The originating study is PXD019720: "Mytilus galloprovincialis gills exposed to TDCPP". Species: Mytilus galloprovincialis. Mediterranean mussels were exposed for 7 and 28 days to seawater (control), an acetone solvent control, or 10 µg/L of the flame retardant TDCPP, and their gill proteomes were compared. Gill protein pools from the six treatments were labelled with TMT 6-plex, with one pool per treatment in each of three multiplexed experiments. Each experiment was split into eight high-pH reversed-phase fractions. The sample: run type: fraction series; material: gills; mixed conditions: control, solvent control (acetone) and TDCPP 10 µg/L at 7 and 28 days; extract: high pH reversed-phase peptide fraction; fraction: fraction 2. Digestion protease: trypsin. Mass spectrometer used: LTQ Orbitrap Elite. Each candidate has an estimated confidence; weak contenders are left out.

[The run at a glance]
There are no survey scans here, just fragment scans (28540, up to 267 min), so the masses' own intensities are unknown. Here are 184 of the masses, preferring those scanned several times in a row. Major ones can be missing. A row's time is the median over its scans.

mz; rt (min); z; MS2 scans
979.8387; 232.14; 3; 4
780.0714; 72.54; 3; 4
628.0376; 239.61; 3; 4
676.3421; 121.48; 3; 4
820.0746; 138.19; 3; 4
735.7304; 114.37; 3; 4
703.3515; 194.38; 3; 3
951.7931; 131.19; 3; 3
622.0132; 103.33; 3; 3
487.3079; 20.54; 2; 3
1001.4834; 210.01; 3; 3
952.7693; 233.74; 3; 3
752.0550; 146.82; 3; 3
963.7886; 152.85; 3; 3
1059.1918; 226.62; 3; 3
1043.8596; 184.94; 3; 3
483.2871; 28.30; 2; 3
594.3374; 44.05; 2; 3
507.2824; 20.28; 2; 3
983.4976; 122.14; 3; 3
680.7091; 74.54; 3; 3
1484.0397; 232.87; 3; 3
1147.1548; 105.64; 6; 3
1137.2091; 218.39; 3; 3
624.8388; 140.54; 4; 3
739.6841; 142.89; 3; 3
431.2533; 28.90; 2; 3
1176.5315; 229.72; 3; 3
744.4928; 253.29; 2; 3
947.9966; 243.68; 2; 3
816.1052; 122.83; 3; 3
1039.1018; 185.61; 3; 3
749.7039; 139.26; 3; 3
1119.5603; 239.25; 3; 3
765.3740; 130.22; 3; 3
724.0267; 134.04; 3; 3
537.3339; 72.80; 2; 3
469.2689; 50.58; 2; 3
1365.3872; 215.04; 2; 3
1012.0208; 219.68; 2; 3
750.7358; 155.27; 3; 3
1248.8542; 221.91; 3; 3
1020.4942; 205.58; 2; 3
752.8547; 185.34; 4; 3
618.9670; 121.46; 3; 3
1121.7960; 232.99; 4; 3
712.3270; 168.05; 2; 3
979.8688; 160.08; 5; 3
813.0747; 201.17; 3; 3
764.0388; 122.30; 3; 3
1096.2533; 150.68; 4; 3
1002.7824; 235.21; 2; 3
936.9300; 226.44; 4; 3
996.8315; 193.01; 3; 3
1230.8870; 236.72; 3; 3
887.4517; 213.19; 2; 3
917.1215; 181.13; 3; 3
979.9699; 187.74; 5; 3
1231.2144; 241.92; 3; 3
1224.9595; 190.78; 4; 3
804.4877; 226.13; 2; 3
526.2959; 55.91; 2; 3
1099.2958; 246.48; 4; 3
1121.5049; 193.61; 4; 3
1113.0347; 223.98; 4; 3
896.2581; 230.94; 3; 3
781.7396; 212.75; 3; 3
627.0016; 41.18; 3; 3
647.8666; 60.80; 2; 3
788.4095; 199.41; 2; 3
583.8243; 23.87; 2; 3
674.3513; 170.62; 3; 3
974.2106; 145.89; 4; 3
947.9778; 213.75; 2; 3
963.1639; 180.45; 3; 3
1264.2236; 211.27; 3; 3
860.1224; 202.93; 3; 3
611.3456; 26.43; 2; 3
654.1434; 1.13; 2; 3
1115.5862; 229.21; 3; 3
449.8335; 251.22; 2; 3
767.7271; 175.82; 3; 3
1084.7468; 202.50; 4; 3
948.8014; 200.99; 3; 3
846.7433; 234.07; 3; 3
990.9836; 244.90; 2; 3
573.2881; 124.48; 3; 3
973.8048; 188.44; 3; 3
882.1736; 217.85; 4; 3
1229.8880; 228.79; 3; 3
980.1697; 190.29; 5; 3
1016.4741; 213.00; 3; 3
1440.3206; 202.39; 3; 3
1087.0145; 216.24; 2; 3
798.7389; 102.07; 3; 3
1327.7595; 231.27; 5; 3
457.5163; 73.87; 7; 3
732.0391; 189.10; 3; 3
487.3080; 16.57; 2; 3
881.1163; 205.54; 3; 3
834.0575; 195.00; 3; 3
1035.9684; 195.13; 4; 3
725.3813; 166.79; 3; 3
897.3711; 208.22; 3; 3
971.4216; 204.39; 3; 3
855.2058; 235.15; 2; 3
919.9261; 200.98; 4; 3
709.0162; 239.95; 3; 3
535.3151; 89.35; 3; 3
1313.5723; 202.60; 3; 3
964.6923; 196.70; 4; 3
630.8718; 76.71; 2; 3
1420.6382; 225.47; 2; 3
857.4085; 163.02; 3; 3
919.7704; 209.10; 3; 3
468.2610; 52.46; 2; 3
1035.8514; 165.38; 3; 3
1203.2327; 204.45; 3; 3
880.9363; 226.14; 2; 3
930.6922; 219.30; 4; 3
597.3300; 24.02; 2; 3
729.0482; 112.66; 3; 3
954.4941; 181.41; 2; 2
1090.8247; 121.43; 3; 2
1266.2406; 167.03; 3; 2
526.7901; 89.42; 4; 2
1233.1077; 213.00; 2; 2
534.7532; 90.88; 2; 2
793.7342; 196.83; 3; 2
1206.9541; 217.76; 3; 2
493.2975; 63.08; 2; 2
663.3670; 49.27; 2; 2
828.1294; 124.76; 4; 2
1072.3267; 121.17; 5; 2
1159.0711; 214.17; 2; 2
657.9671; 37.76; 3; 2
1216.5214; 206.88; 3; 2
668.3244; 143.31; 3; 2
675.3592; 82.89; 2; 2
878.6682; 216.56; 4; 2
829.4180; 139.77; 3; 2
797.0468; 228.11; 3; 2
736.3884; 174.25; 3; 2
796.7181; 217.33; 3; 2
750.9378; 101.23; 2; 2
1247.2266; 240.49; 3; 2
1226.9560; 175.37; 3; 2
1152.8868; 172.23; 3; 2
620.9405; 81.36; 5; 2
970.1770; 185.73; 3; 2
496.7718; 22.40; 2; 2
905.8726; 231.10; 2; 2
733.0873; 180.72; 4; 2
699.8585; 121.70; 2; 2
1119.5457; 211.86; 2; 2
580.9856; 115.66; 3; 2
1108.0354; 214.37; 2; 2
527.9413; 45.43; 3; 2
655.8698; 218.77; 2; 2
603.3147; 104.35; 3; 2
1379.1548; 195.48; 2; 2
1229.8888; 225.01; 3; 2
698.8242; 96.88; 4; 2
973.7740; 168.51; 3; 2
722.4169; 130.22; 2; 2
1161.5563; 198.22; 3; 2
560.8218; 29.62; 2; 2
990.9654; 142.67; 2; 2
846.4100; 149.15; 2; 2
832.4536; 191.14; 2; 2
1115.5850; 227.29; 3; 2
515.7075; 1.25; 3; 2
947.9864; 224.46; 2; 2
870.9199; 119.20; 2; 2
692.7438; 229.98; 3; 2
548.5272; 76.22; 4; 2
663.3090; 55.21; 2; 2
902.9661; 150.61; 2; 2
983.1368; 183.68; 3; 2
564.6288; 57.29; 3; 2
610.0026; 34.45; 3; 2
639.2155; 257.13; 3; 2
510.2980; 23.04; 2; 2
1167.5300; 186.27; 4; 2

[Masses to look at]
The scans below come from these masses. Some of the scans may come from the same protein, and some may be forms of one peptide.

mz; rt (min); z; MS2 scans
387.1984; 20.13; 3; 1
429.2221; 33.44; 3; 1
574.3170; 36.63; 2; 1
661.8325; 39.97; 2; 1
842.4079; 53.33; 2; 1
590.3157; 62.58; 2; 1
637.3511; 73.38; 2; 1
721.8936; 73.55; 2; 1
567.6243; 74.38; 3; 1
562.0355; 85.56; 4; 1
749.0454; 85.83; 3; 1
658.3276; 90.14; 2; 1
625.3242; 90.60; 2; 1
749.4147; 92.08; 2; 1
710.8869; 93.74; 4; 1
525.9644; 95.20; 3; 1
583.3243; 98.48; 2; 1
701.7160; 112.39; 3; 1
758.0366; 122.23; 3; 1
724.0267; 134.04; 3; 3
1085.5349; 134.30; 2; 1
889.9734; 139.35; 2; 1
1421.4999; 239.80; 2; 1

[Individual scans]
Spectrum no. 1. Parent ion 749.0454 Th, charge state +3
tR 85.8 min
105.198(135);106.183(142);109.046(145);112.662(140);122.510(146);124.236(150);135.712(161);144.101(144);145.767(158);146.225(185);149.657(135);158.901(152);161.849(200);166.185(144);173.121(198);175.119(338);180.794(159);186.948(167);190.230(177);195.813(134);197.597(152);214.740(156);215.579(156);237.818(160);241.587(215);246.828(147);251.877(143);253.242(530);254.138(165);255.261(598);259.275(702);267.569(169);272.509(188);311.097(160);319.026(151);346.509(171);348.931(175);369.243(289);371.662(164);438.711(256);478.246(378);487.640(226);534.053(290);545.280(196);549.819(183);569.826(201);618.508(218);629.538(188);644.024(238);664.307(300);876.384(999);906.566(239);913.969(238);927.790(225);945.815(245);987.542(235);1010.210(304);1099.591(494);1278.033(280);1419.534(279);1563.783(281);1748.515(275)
Rank 1: (+229.16)-EADRLLGDNRPDADAMTR, probability 0.90
Marked peaks: y1 (175.119) | y4 (478.246) | b3 (545.280) | y6 (664.307) | y8 (876.384) | b8 (1099.591) | b12-H2O (1563.783)

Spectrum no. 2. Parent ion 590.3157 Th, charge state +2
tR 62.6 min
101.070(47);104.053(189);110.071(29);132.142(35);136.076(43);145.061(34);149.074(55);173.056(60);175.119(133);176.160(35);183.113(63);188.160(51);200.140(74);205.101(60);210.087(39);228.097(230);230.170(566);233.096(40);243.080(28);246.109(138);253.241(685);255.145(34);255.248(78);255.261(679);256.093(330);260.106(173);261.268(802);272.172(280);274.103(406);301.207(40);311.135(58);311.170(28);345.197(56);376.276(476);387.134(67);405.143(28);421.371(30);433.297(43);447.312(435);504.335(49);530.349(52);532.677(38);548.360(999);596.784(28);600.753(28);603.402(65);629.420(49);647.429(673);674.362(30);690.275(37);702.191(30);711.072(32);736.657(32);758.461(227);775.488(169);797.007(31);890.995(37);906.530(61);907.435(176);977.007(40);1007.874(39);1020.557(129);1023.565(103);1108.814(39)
Rank 1: DGTMQVTAK(+229.16), probability 0.99
Marked peaks: imm(Q) (101.070) | imm(M) (104.053) | a2 (145.061) | b2 (173.056) | internal TM-CO (205.101) | whole tag (230.170) | internal TM (233.096) | a3 (246.109) | b3-H2O (256.093) | internal MQ (260.106) | b3 (274.103) | y1 (376.276) | b4-H2O (387.134) | b4 (405.143) | y2 (447.312) | y3-H2O (530.349) | y3 (548.360) | y4-H2O (629.420) | y4 (647.429) | y5-NH3 (758.461) | y5 (775.488) | y6 (906.530)

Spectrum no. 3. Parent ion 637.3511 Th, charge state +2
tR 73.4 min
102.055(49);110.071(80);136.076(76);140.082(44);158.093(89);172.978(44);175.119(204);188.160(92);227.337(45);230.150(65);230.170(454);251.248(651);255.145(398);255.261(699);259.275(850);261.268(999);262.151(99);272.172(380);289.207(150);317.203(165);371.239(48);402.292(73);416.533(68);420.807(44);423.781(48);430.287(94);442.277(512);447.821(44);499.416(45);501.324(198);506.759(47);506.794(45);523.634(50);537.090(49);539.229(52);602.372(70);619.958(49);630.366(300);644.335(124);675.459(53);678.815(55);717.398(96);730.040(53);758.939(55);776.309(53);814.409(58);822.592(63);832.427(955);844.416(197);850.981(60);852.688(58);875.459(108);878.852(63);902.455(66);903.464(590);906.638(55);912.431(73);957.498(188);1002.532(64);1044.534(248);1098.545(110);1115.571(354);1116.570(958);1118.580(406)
Rank 1: (+229.16)-SIAESDAVPR, probability 0.99
Marked peaks: imm(E) (102.055) | y1-NH3 (158.093) | y1 (175.119) | whole tag (230.170) | y2-NH3 (255.145) | y2 (272.172) | a1 (289.207) | b1 (317.203) | y3 (371.239) | a2 (402.292) | b2 (430.287) | y4 (442.277) | b3 (501.324) | a4 (602.372) | b4 (630.366) | y6 (644.335) | b5 (717.398) | b6-H2O (814.409) | b6 (832.427) | y8 (844.416) | b7 (903.464) | y9 (957.498) | b8 (1002.532)

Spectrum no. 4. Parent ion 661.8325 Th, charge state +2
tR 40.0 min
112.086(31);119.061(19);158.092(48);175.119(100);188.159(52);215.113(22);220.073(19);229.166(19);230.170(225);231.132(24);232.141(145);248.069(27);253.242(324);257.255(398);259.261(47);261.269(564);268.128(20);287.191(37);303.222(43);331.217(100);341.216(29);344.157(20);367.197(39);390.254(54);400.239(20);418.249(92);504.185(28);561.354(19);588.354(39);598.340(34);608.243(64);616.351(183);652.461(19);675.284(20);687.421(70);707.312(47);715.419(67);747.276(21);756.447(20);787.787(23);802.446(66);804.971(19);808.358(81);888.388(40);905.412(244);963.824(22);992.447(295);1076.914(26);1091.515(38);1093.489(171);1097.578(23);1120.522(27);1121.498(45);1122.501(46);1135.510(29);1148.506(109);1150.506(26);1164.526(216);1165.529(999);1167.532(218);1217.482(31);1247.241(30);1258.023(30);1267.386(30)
Rank 1: (+229.16)-TSPTVSC(+57.02)EGR, probability 0.99
Marked peaks: imm(R-NH3) (112.086) | y1-NH3 (158.092) | y1 (175.119) | y2-NH3 (215.113) | whole tag (230.170) | y2 (232.141) | a1 (303.222) | b1 (331.217) | y3-NH3 (344.157) | a2 (390.254) | b2-H2O (400.239) | b2 (418.249) | y4-NH3 (504.185) | a4 (588.354) | b4-H2O (598.340) | y5 (608.243) | b4 (616.351) | a5 (687.421) | y6 (707.312) | b5 (715.419) | b6 (802.446) | y7 (808.358) | y8-NH3 (888.388) | y8 (905.412) | y9 (992.447) | b8 (1091.515)

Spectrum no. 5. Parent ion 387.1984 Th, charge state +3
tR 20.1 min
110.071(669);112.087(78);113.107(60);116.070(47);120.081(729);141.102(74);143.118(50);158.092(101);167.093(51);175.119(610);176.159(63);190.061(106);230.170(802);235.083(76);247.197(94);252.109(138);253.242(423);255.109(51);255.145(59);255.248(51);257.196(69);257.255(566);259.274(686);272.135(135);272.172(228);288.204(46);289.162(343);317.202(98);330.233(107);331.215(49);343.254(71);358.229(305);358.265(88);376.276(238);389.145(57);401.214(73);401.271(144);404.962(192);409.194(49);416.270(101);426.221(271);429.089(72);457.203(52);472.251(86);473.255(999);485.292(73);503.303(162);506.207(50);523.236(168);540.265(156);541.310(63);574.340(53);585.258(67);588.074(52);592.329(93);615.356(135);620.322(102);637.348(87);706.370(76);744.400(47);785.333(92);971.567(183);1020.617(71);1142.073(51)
Rank 1: (+229.16)-QDFNHNR, probability 0.90
Marked peaks: imm(H) (110.071) | imm(R-NH3) (112.087) | imm(F) (120.081) | y1-NH3 (158.092) | y1 (175.119) | whole tag (230.170) | internal NH (252.109) | y2-NH3 (272.135) | y2 (289.162) | a1 (330.233) | b1 (358.229) | y3-NH3 (409.194) | y3 (426.221) | b2 (473.255) | y4-NH3 (523.236) | y4 (540.265) | a3 (592.329) | b3 (620.322) | y6-NH3 (785.333)

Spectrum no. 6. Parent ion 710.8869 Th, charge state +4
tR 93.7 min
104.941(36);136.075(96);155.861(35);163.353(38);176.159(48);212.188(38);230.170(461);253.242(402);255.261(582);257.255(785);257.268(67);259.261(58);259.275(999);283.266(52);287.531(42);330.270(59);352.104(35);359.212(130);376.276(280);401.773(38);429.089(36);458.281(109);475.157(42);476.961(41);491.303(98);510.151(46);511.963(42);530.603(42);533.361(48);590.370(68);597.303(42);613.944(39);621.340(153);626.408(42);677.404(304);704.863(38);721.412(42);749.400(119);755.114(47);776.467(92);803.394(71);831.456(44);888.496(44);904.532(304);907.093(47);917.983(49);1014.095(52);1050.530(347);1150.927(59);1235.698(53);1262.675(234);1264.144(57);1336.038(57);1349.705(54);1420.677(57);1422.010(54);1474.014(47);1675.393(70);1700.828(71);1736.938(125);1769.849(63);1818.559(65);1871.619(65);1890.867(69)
Rank 1: (+229.16)-EVYQVSDERK(+229.16)EDQVSVDK(+229.16), probability 0.99
Marked peaks: imm(Y) (136.075) | whole tag (230.170) | b1 (359.212) | y1 (376.276) | b2 (458.281) | y2 (491.303) | y3 (590.370) | b3 (621.340) | y4 (677.404) | a4 (721.412) | b4 (749.400) | y5 (776.467) | y6 (904.532) | b7 (1050.530)

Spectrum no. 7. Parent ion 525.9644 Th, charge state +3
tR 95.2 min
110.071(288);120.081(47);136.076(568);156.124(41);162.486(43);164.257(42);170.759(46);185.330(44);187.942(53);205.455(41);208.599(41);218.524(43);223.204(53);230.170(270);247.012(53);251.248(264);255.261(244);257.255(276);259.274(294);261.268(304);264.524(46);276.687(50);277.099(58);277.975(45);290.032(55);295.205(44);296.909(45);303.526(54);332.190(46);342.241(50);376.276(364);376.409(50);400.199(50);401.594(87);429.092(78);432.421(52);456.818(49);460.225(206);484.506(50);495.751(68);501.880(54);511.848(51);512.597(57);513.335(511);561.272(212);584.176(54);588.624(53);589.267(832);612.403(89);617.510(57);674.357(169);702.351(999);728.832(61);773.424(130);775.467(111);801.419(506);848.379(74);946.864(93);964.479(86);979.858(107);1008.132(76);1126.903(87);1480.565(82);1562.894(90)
Rank 1: (+229.16)-DDEIVYVHK(+229.16), probability 0.99
Marked peaks: imm(H) (110.071) | imm(Y) (136.076) | whole tag (230.170) | y1 (376.276) | internal YVH (400.199) | b2 (460.225) | y2 (513.335) | a3 (561.272) | b3 (589.267) | y3 (612.403) | a4 (674.357) | b4 (702.351) | a5 (773.424) | y4 (775.467) | b5 (801.419) | b6 (964.479)

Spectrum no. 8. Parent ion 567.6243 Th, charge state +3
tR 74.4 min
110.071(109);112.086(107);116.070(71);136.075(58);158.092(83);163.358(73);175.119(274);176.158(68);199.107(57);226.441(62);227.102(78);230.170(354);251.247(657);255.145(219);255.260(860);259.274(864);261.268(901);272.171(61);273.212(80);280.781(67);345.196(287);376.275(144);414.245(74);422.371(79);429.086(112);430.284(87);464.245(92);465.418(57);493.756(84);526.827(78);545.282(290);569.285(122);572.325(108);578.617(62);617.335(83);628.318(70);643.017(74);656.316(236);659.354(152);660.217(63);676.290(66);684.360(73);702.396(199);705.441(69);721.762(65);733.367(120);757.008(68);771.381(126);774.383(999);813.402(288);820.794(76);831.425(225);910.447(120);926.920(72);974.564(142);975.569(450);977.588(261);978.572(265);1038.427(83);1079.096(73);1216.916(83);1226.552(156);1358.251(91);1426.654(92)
Rank 1: (+229.16)-DIGGSDPERMAAPR, probability 0.99
Marked peaks: imm(R-NH3) (112.086) | y1-NH3 (158.092) | y1 (175.119) | whole tag (230.170) | y2-NH3 (255.145) | y2 (272.171) | b1 (345.196) | y4 (414.245) | a2 (430.284) | y8²⁺ (464.245) | y5 (545.282) | b4 (572.325) | internal PERMAA (656.316) | b5 (659.354) | y6-NH3 (684.360) | b6 (774.383) | y7-NH3 (813.402) | y8-NH3 (910.447) | y12-NH3 (1226.552)

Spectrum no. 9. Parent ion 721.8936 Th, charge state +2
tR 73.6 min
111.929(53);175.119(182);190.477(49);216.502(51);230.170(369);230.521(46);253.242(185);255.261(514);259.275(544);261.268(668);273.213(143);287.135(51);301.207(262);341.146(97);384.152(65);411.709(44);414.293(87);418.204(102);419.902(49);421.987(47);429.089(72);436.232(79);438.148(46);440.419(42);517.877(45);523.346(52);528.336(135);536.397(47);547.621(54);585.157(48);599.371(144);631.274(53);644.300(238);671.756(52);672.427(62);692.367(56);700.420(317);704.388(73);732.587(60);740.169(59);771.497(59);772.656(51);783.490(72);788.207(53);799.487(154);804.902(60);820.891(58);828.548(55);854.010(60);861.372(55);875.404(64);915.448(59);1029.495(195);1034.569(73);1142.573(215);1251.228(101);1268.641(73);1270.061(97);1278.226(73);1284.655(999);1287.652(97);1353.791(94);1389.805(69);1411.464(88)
Rank 1: (+229.16)-ALNATVPENER, probability 0.99
Marked peaks: y1 (175.119) | whole tag (230.170) | a1 (273.213) | y2-NH3 (287.135) | b1 (301.207) | internal PEN (341.146) | b2 (414.293) | y3 (418.204) | b3 (528.336) | b4 (599.371) | y5 (644.300) | a5 (672.427) | b5 (700.420) | a6 (771.497) | b6 (799.487) | y8 (915.448) | y9 (1029.495) | y10 (1142.573)

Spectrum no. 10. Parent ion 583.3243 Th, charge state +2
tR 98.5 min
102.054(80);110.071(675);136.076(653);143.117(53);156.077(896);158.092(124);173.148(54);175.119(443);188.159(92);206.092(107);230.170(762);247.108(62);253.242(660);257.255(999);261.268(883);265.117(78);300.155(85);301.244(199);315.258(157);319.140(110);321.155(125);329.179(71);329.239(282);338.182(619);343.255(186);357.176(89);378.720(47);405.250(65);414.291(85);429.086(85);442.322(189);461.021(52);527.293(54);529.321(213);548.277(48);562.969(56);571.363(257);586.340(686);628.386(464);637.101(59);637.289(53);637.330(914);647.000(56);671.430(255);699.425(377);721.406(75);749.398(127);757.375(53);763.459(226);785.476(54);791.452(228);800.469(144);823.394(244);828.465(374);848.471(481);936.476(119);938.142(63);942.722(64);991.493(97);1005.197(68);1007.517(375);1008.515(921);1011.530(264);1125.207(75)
Rank 1: (+229.16)-LADGIEYR, probability 0.99
Marked peaks: imm(E) (102.054) | imm(Y) (136.076) | y1-NH3 (158.092) | y1 (175.119) | whole tag (230.170) | internal GIE (300.155) | a1 (315.258) | y2-NH3 (321.155) | y2 (338.182) | b1 (343.255) | internal ADGI (357.176) | b2 (414.291) | b3 (529.321) | b4 (586.340) | y5 (637.330) | a5 (671.430) | b5 (699.425) | a6 (800.469) | y7 (823.394) | b6 (828.465)
Further peaks fit a co-eluting peptide: (+229.16)-VIEGYGYH/2 at m/z 583.81, with y1 (156.077) | y2 (319.140) | b2 (442.322) | b3 (571.363) | b4 (628.386) | b5 (791.452) | b6 (848.471) | b7 (1011.530)

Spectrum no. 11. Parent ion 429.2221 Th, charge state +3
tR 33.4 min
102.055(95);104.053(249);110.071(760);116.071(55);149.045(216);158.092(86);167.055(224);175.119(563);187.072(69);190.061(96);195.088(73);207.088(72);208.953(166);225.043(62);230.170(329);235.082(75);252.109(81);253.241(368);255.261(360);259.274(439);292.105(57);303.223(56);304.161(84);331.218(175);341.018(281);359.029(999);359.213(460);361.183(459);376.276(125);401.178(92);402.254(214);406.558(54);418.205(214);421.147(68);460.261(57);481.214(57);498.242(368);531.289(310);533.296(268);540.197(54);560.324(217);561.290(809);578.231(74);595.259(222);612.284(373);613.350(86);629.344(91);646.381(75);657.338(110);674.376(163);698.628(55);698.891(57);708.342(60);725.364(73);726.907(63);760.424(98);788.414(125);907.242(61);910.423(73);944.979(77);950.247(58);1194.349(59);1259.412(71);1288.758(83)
Rank 1: (+229.16)-EAMINHGER, probability 0.99
Marked peaks: imm(E) (102.055) | imm(M) (104.053) | imm(H) (110.071) | y1-NH3 (158.092) | y1 (175.119) | internal GE (187.072) | internal HG (195.088) | whole tag (230.170) | internal NH (252.109) | y2 (304.161) | a1 (331.218) | b1 (359.213) | y3 (361.183) | a2 (402.254) | y4-NH3 (481.214) | y4 (498.242) | a3 (533.296) | b3 (561.290) | y5-NH3 (595.259) | y5 (612.284) | a4 (646.381) | b4 (674.376) | y6-NH3 (708.342) | y6 (725.364) | a5 (760.424) | b5 (788.414) | y8-NH3 (910.423)

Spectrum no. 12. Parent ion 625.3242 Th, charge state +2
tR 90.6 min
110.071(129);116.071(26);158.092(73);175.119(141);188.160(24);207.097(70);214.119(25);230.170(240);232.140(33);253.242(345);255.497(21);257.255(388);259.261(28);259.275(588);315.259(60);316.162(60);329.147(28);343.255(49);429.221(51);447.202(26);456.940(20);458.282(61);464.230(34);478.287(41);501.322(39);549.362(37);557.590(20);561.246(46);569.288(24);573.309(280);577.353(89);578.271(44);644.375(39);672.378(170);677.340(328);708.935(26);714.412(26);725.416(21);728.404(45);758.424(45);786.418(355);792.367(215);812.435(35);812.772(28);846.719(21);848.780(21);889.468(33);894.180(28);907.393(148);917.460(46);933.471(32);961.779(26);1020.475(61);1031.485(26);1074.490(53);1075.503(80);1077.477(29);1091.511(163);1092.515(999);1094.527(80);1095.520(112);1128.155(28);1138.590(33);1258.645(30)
Rank 1: (+229.16)-IDDVNMTGR, probability 0.99
Marked peaks: y1-NH3 (158.092) | y1 (175.119) | whole tag (230.170) | y2 (232.140) | a1 (315.259) | y3-NH3 (316.162) | internal DVN (329.147) | b1 (343.255) | y4-NH3 (447.202) | b2 (458.282) | y4 (464.230) | y5-NH3 (561.246) | b3 (573.309) | y5 (578.271) | b4 (672.378) | y6 (677.340) | a5 (758.424) | b5 (786.418) | y7 (792.367) | a6 (889.468) | y8 (907.393) | b6 (917.460)

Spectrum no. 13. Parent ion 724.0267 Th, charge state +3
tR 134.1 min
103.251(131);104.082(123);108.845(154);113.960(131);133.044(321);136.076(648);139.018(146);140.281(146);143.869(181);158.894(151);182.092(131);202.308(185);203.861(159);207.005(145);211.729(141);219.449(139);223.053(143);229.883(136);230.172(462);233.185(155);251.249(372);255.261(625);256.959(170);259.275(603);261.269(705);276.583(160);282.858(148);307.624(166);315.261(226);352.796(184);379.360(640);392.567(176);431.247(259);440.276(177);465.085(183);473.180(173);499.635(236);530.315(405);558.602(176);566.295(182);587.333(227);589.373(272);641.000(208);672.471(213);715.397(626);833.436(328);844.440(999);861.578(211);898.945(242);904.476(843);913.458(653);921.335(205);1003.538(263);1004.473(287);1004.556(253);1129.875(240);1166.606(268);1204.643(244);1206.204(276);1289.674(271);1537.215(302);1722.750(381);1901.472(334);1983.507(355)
Rank 1: (+229.16)-NSVGQEC(+57.02)YVADEIITSR, probability 0.99
Marked peaks: imm(C(cam)) (133.044) | imm(Y) (136.076) | whole tag (230.172) | b2 (431.247) | b3 (530.315) | b4 (587.333) | y5 (589.373) | b5 (715.397) | y7 (833.436) | b6 (844.440) | y8 (904.476) | y9 (1003.538) | b7 (1004.473) | y10 (1166.606)

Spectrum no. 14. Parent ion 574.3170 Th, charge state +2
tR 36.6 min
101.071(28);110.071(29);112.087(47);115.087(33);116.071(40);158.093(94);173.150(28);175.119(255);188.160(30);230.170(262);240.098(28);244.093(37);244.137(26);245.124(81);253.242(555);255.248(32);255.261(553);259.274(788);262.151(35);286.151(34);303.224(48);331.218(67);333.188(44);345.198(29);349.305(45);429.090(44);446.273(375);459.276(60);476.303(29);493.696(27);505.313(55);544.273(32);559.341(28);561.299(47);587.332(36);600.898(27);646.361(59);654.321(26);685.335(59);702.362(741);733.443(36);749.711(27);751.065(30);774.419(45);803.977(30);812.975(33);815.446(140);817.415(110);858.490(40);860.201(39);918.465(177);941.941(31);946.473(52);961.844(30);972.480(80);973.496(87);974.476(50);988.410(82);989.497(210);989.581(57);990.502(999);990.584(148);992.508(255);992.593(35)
Rank 1: (+229.16)-TQQDLASR, probability 0.98
Marked peaks: imm(Q) (101.071) | imm(R-NH3) (112.087) | y1-NH3 (158.093) | y1 (175.119) | whole tag (230.170) | y2-H2O (244.137) | y2-NH3 (245.124) | y2 (262.151) | a1 (303.224) | b1 (331.218) | y3 (333.188) | y4 (446.273) | b2 (459.276) | y5-NH3 (544.273) | a3 (559.341) | y5 (561.299) | b3 (587.332) | b4-NH3 (685.335) | b4 (702.362) | b5 (815.446) | y7 (817.415)

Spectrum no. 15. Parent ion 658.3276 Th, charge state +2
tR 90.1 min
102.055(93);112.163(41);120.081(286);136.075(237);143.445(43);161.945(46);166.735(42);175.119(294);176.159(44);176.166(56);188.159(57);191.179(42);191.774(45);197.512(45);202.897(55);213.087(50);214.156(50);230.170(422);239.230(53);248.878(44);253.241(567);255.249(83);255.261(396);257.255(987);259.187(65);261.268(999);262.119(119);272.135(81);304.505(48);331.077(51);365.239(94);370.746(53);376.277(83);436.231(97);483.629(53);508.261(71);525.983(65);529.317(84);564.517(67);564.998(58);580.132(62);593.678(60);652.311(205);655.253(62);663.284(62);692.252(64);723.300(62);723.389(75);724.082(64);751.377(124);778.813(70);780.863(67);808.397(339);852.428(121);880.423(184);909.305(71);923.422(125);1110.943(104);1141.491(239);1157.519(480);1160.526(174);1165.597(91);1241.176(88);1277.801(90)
Rank 1: (+229.16)-YDGSVEFNR, probability 0.85
Marked peaks: imm(E) (102.055) | imm(F) (120.081) | imm(Y) (136.075) | y1 (175.119) | whole tag (230.170) | y2-NH3 (272.135) | a1 (365.239) | y3 (436.231) | b2 (508.261) | b4 (652.311) | a5 (723.389) | b5 (751.377) | y7 (808.397) | a6 (852.428) | b6 (880.423) | y8 (923.422)

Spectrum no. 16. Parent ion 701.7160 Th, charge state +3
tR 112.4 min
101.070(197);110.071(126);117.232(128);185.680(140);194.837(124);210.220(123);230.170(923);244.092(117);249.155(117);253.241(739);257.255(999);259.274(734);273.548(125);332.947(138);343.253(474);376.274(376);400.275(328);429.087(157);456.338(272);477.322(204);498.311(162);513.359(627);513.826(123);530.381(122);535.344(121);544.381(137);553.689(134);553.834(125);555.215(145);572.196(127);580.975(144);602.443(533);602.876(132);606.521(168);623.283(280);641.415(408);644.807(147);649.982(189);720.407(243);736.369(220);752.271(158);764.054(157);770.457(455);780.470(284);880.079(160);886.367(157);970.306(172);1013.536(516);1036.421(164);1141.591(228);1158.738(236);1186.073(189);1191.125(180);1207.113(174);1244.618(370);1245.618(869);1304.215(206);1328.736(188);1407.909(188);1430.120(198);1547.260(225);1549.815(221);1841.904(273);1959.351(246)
Rank 1: (+229.16)-GLIQEQDQELNETK(+229.16), probability 0.98
Marked peaks: imm(Q) (101.070) | whole tag (230.170) | y1 (376.274) | b2 (400.275) | y2 (477.322) | b3 (513.359) | b4 (641.415) | y4 (720.407) | b5 (770.457) | b7 (1013.536) | b8 (1141.591)

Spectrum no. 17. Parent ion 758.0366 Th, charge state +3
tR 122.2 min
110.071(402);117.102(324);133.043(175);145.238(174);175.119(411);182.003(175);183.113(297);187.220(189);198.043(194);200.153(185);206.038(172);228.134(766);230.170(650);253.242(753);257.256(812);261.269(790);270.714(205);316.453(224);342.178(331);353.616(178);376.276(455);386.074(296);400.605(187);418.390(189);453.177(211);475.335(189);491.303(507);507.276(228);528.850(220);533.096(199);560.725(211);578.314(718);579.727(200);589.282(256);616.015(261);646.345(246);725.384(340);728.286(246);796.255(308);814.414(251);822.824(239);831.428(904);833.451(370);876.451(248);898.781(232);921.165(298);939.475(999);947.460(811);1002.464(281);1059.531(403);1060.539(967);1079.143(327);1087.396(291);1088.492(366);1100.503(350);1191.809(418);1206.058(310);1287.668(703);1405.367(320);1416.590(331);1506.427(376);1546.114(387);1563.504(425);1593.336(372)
Rank 1: (+229.16)-NYAFVDC(+57.02)PDQENVDK(+229.16), probability 0.99
Marked peaks: imm(C(cam)) (133.043) | whole tag (230.170) | y1 (376.276) | y2 (491.303) | b2 (507.276) | b3 (578.314) | y13³⁺ (589.282) | b4 (725.384) | y5 (833.451) | b6 (939.475)

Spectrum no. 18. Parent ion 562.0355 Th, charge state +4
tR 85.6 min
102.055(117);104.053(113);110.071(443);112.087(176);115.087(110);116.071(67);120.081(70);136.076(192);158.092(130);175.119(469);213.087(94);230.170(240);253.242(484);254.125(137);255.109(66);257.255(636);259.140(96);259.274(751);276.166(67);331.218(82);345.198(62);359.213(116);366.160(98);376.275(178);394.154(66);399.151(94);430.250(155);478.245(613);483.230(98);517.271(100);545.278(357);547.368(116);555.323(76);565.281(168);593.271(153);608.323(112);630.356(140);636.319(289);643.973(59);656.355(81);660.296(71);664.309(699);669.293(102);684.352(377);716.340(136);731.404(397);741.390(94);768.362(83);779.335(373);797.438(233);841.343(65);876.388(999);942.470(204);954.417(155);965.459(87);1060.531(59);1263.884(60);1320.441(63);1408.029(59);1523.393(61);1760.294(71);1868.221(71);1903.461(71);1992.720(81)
Same neutral mass as scan 1, at another charge and at about the same time. The peaks in common include scan 1's b3, y1, y4, y6 and y8.
Rank 1: (+229.16)-EADRLLGDNRPDADAMTR, probability 0.99
Marked peaks: imm(E) (102.055) | imm(M) (104.053) | imm(R-NH3) (112.087) | y1-NH3 (158.092) | y1 (175.119) | internal PD (213.087) | whole tag (230.170) | y2-NH3 (259.140) | y2 (276.166) | a1 (331.218) | b1 (359.213) | internal PDAD (399.151) | b2 (430.250) | y4 (478.245) | internal DNRP (483.230) | b3 (545.278) | y5 (593.271) | y6 (664.309) | b4-NH3 (684.352) | y13²⁺ (716.340) | y7 (779.335) | b5-NH3 (797.438) | y8 (876.388)

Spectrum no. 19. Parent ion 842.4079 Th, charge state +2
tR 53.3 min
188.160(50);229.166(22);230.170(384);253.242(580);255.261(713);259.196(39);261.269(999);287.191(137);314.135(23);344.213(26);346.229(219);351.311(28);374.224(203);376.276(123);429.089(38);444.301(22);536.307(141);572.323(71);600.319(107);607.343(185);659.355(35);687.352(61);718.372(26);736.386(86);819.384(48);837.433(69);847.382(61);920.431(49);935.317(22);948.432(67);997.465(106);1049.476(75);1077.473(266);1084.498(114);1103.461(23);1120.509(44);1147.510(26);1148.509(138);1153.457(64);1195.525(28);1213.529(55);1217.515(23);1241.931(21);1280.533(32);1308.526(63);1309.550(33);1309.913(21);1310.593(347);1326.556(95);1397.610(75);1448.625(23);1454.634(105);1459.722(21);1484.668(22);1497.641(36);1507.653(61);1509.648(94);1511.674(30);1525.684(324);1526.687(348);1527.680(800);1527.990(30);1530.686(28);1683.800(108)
Rank 1: (+229.16)-GSPESC(+57.02)TEAC(+57.02)K(+229.16), probability 0.99
Marked peaks: whole tag (230.170) | a1 (259.196) | b1 (287.191) | internal SPE (314.135) | a2 (346.229) | b2 (374.224) | y1 (376.276) | y2 (536.307) | a4 (572.323) | b4 (600.319) | y3 (607.343) | a5 (659.355) | b5 (687.352) | y4-H2O (718.372) | y4 (736.386) | a6 (819.384) | y5 (837.433) | b6 (847.382) | a7 (920.431) | b7 (948.432) | y6 (997.465) | a8 (1049.476) | b8 (1077.473) | y7 (1084.498) | a9 (1120.509) | b9 (1148.509) | y8-H2O (1195.525) | y8 (1213.529) | y9 (1310.593) | precursor (1683.800)

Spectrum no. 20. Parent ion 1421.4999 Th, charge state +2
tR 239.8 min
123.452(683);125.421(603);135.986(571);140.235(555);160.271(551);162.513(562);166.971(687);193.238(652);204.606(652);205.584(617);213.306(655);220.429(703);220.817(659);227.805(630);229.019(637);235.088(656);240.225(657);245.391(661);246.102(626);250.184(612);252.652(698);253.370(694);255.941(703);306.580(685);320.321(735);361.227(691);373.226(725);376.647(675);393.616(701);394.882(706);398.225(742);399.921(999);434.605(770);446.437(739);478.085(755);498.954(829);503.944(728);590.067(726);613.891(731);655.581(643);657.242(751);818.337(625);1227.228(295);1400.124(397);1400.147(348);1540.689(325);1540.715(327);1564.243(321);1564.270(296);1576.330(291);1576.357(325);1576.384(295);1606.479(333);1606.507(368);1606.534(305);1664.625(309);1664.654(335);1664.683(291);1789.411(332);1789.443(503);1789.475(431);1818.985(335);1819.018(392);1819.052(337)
Rank 1: no reliable match

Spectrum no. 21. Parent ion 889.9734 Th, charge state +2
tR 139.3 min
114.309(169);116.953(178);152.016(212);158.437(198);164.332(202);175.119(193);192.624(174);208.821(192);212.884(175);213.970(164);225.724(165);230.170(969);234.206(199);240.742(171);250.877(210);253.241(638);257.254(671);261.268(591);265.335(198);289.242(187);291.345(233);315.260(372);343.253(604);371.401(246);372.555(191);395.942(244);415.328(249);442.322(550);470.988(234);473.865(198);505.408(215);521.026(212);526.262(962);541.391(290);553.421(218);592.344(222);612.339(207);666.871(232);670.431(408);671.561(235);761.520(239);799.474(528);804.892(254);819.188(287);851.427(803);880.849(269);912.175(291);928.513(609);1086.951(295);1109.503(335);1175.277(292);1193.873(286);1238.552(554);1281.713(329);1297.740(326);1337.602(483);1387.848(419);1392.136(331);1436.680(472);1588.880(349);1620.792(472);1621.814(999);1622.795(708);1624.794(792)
Rank 1: (+229.16)-LVVEEEPLDYTSR, probability 0.99
Marked peaks: y1 (175.119) | whole tag (230.170) | a1 (315.260) | b1 (343.253) | b2 (442.322) | y4 (526.262) | b3 (541.391) | b4 (670.431) | b5 (799.474) | y7 (851.427) | b6 (928.513) | y9 (1109.503) | y10 (1238.552) | y11 (1337.602) | y12 (1436.680)

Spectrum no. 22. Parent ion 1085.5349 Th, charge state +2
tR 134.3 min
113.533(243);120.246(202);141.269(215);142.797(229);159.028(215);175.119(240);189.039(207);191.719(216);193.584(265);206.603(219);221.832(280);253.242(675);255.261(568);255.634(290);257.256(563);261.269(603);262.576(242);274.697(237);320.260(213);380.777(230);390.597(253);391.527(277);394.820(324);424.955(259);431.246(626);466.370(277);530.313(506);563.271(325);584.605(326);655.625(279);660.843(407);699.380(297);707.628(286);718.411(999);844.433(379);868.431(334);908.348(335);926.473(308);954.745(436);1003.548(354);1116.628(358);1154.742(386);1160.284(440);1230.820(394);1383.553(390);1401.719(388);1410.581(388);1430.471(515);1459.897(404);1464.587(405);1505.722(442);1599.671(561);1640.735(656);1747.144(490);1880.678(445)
The same neutral mass as scan 13, at another charge and at about the same time. Recurring here: scan 13's b2, b3, b6 and y9.
Rank 1: (+229.16)-NSVGQEC(+57.02)YVADEIITSR, probability 0.90
Marked peaks: y1 (175.119) | b2 (431.246) | b3 (530.313) | y6 (718.411) | b6 (844.433) | y9 (1003.548)

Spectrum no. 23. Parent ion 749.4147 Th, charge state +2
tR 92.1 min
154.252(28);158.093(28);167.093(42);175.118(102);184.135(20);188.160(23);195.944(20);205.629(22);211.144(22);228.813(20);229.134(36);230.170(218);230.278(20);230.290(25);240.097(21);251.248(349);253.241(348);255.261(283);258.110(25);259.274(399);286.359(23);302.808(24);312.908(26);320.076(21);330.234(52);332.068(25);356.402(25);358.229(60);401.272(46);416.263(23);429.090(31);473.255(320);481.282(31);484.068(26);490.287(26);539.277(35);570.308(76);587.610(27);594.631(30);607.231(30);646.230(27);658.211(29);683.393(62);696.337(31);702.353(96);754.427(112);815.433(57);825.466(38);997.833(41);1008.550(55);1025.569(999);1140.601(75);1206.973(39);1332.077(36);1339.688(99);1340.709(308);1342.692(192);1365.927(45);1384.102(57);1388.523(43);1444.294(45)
Rank 1: (+229.16)-QDPLAAQEQLR, probability 0.99
Marked peaks: y1-NH3 (158.093) | y1 (175.118) | whole tag (230.170) | a1 (330.234) | b1 (358.229) | y3 (416.263) | b2 (473.255) | b3 (570.308) | b4 (683.393) | b5 (754.427) | y7 (815.433) | b6 (825.466) | y9-NH3 (1008.550) | y9 (1025.569) | y10 (1140.601)

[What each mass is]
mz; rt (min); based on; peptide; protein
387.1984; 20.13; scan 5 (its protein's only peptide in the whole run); (+229.16)-QDFNHNR; Nesprin-1 (A0A8B6BKF2) (rests on one peptide)
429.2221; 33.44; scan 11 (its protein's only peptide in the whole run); (+229.16)-EAMINHGER; Calmodulin (A0A8B6C2H4) (rests on one peptide)
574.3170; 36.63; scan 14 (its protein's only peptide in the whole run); (+229.16)-TQQDLASR; Calponin-homology (CH) domain-containing protein (A0A8B6DES3) (rests on one peptide)
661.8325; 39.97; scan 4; (+229.16)-TSPTVSC(+57.02)EGR; Tripartite motif-containing protein 2/3 (A0A8B6E6E7)
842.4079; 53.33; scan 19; (+229.16)-GSPESC(+57.02)TEAC(+57.02)K(+229.16); Insulin-like growth factor 2 mRNA-binding protein 1 (A0A8B6DGX5)
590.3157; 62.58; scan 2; DGTMQVTAK(+229.16); Uncharacterized protein (A0A8B6C5U0)
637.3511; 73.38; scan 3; (+229.16)-SIAESDAVPR; Calponin-homology (CH) domain-containing protein (A0A8B6CH27)
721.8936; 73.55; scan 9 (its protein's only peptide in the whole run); (+229.16)-ALNATVPENER; Uncharacterized protein (A0A8B6GPE9) (rests on one peptide)
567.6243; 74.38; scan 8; (+229.16)-DIGGSDPERMAAPR; Leucyl aminopeptidase (A0A8B6EFR5)
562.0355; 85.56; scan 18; (+229.16)-EADRLLGDNRPDADAMTR; Uncharacterized protein (A0A8B6C5U0)
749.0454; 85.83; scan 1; (+229.16)-EADRLLGDNRPDADAMTR; Uncharacterized protein (A0A8B6C5U0)
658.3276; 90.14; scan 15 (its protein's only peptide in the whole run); (+229.16)-YDGSVEFNR; Fibrinogen C-terminal domain-containing protein (A0A8B6D3B3) (rests on one peptide)
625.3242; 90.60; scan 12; (+229.16)-IDDVNMTGR; Uncharacterized protein (A0A8B6ENC1)
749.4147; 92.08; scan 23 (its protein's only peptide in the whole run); (+229.16)-QDPLAAQEQLR; Cilia- and flagella-associated protein 91 (A0A8B6EW69) (rests on one peptide)
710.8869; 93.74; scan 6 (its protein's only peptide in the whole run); (+229.16)-EVYQVSDERK(+229.16)EDQVSVDK(+229.16); Large ribosomal subunit protein eL6 (A0A8B6EI40) (rests on one peptide)
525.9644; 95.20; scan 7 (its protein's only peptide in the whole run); (+229.16)-DDEIVYVHK(+229.16); Receptor-type tyrosine-protein phosphatase N (A0A8B6CB66) (rests on one peptide)
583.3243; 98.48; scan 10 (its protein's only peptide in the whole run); (+229.16)-LADGIEYR; Copper transport protein (A0A8B6EES3) (rests on one peptide)
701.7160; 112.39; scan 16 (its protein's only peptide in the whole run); (+229.16)-GLIQEQDQELNETK(+229.16); General vesicular transport factor p115 (A0A8B6BYG9) (rests on one peptide)
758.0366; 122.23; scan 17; (+229.16)-NYAFVDC(+57.02)PDQENVDK(+229.16); Insulin-like growth factor 2 mRNA-binding protein 1 (A0A8B6DGX5)
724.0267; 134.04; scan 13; (+229.16)-NSVGQEC(+57.02)YVADEIITSR; Leucyl aminopeptidase (A0A8B6EFR5)
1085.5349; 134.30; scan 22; (+229.16)-NSVGQEC(+57.02)YVADEIITSR; Leucyl aminopeptidase (A0A8B6EFR5)
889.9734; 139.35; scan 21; (+229.16)-LVVEEEPLDYTSR; EF-hand domain-containing protein (A0A8B6BEK1)
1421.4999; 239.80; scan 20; unlabelled; -

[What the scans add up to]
- Scans 1, 2 and 18: 2 peptides of Uncharacterized protein (MGAL_10B086790, A0A8B6C5U0). These scans cover residues 11-19 and 65-82 of its 209 residues.
- Scans 8, 13 and 22: 2 peptides of Leucyl aminopeptidase (MGAL_10B063438, A0A8B6EFR5). These scans cover residues 184-197 and 322-338 of its 518 residues.
- Scans 17 and 19: 2 peptides of Insulin-like growth factor 2 mRNA-binding protein 1 (MGAL_10B074132, A0A8B6DGX5). These scans cover residues 58-72 and 249-259 of its 622 residues.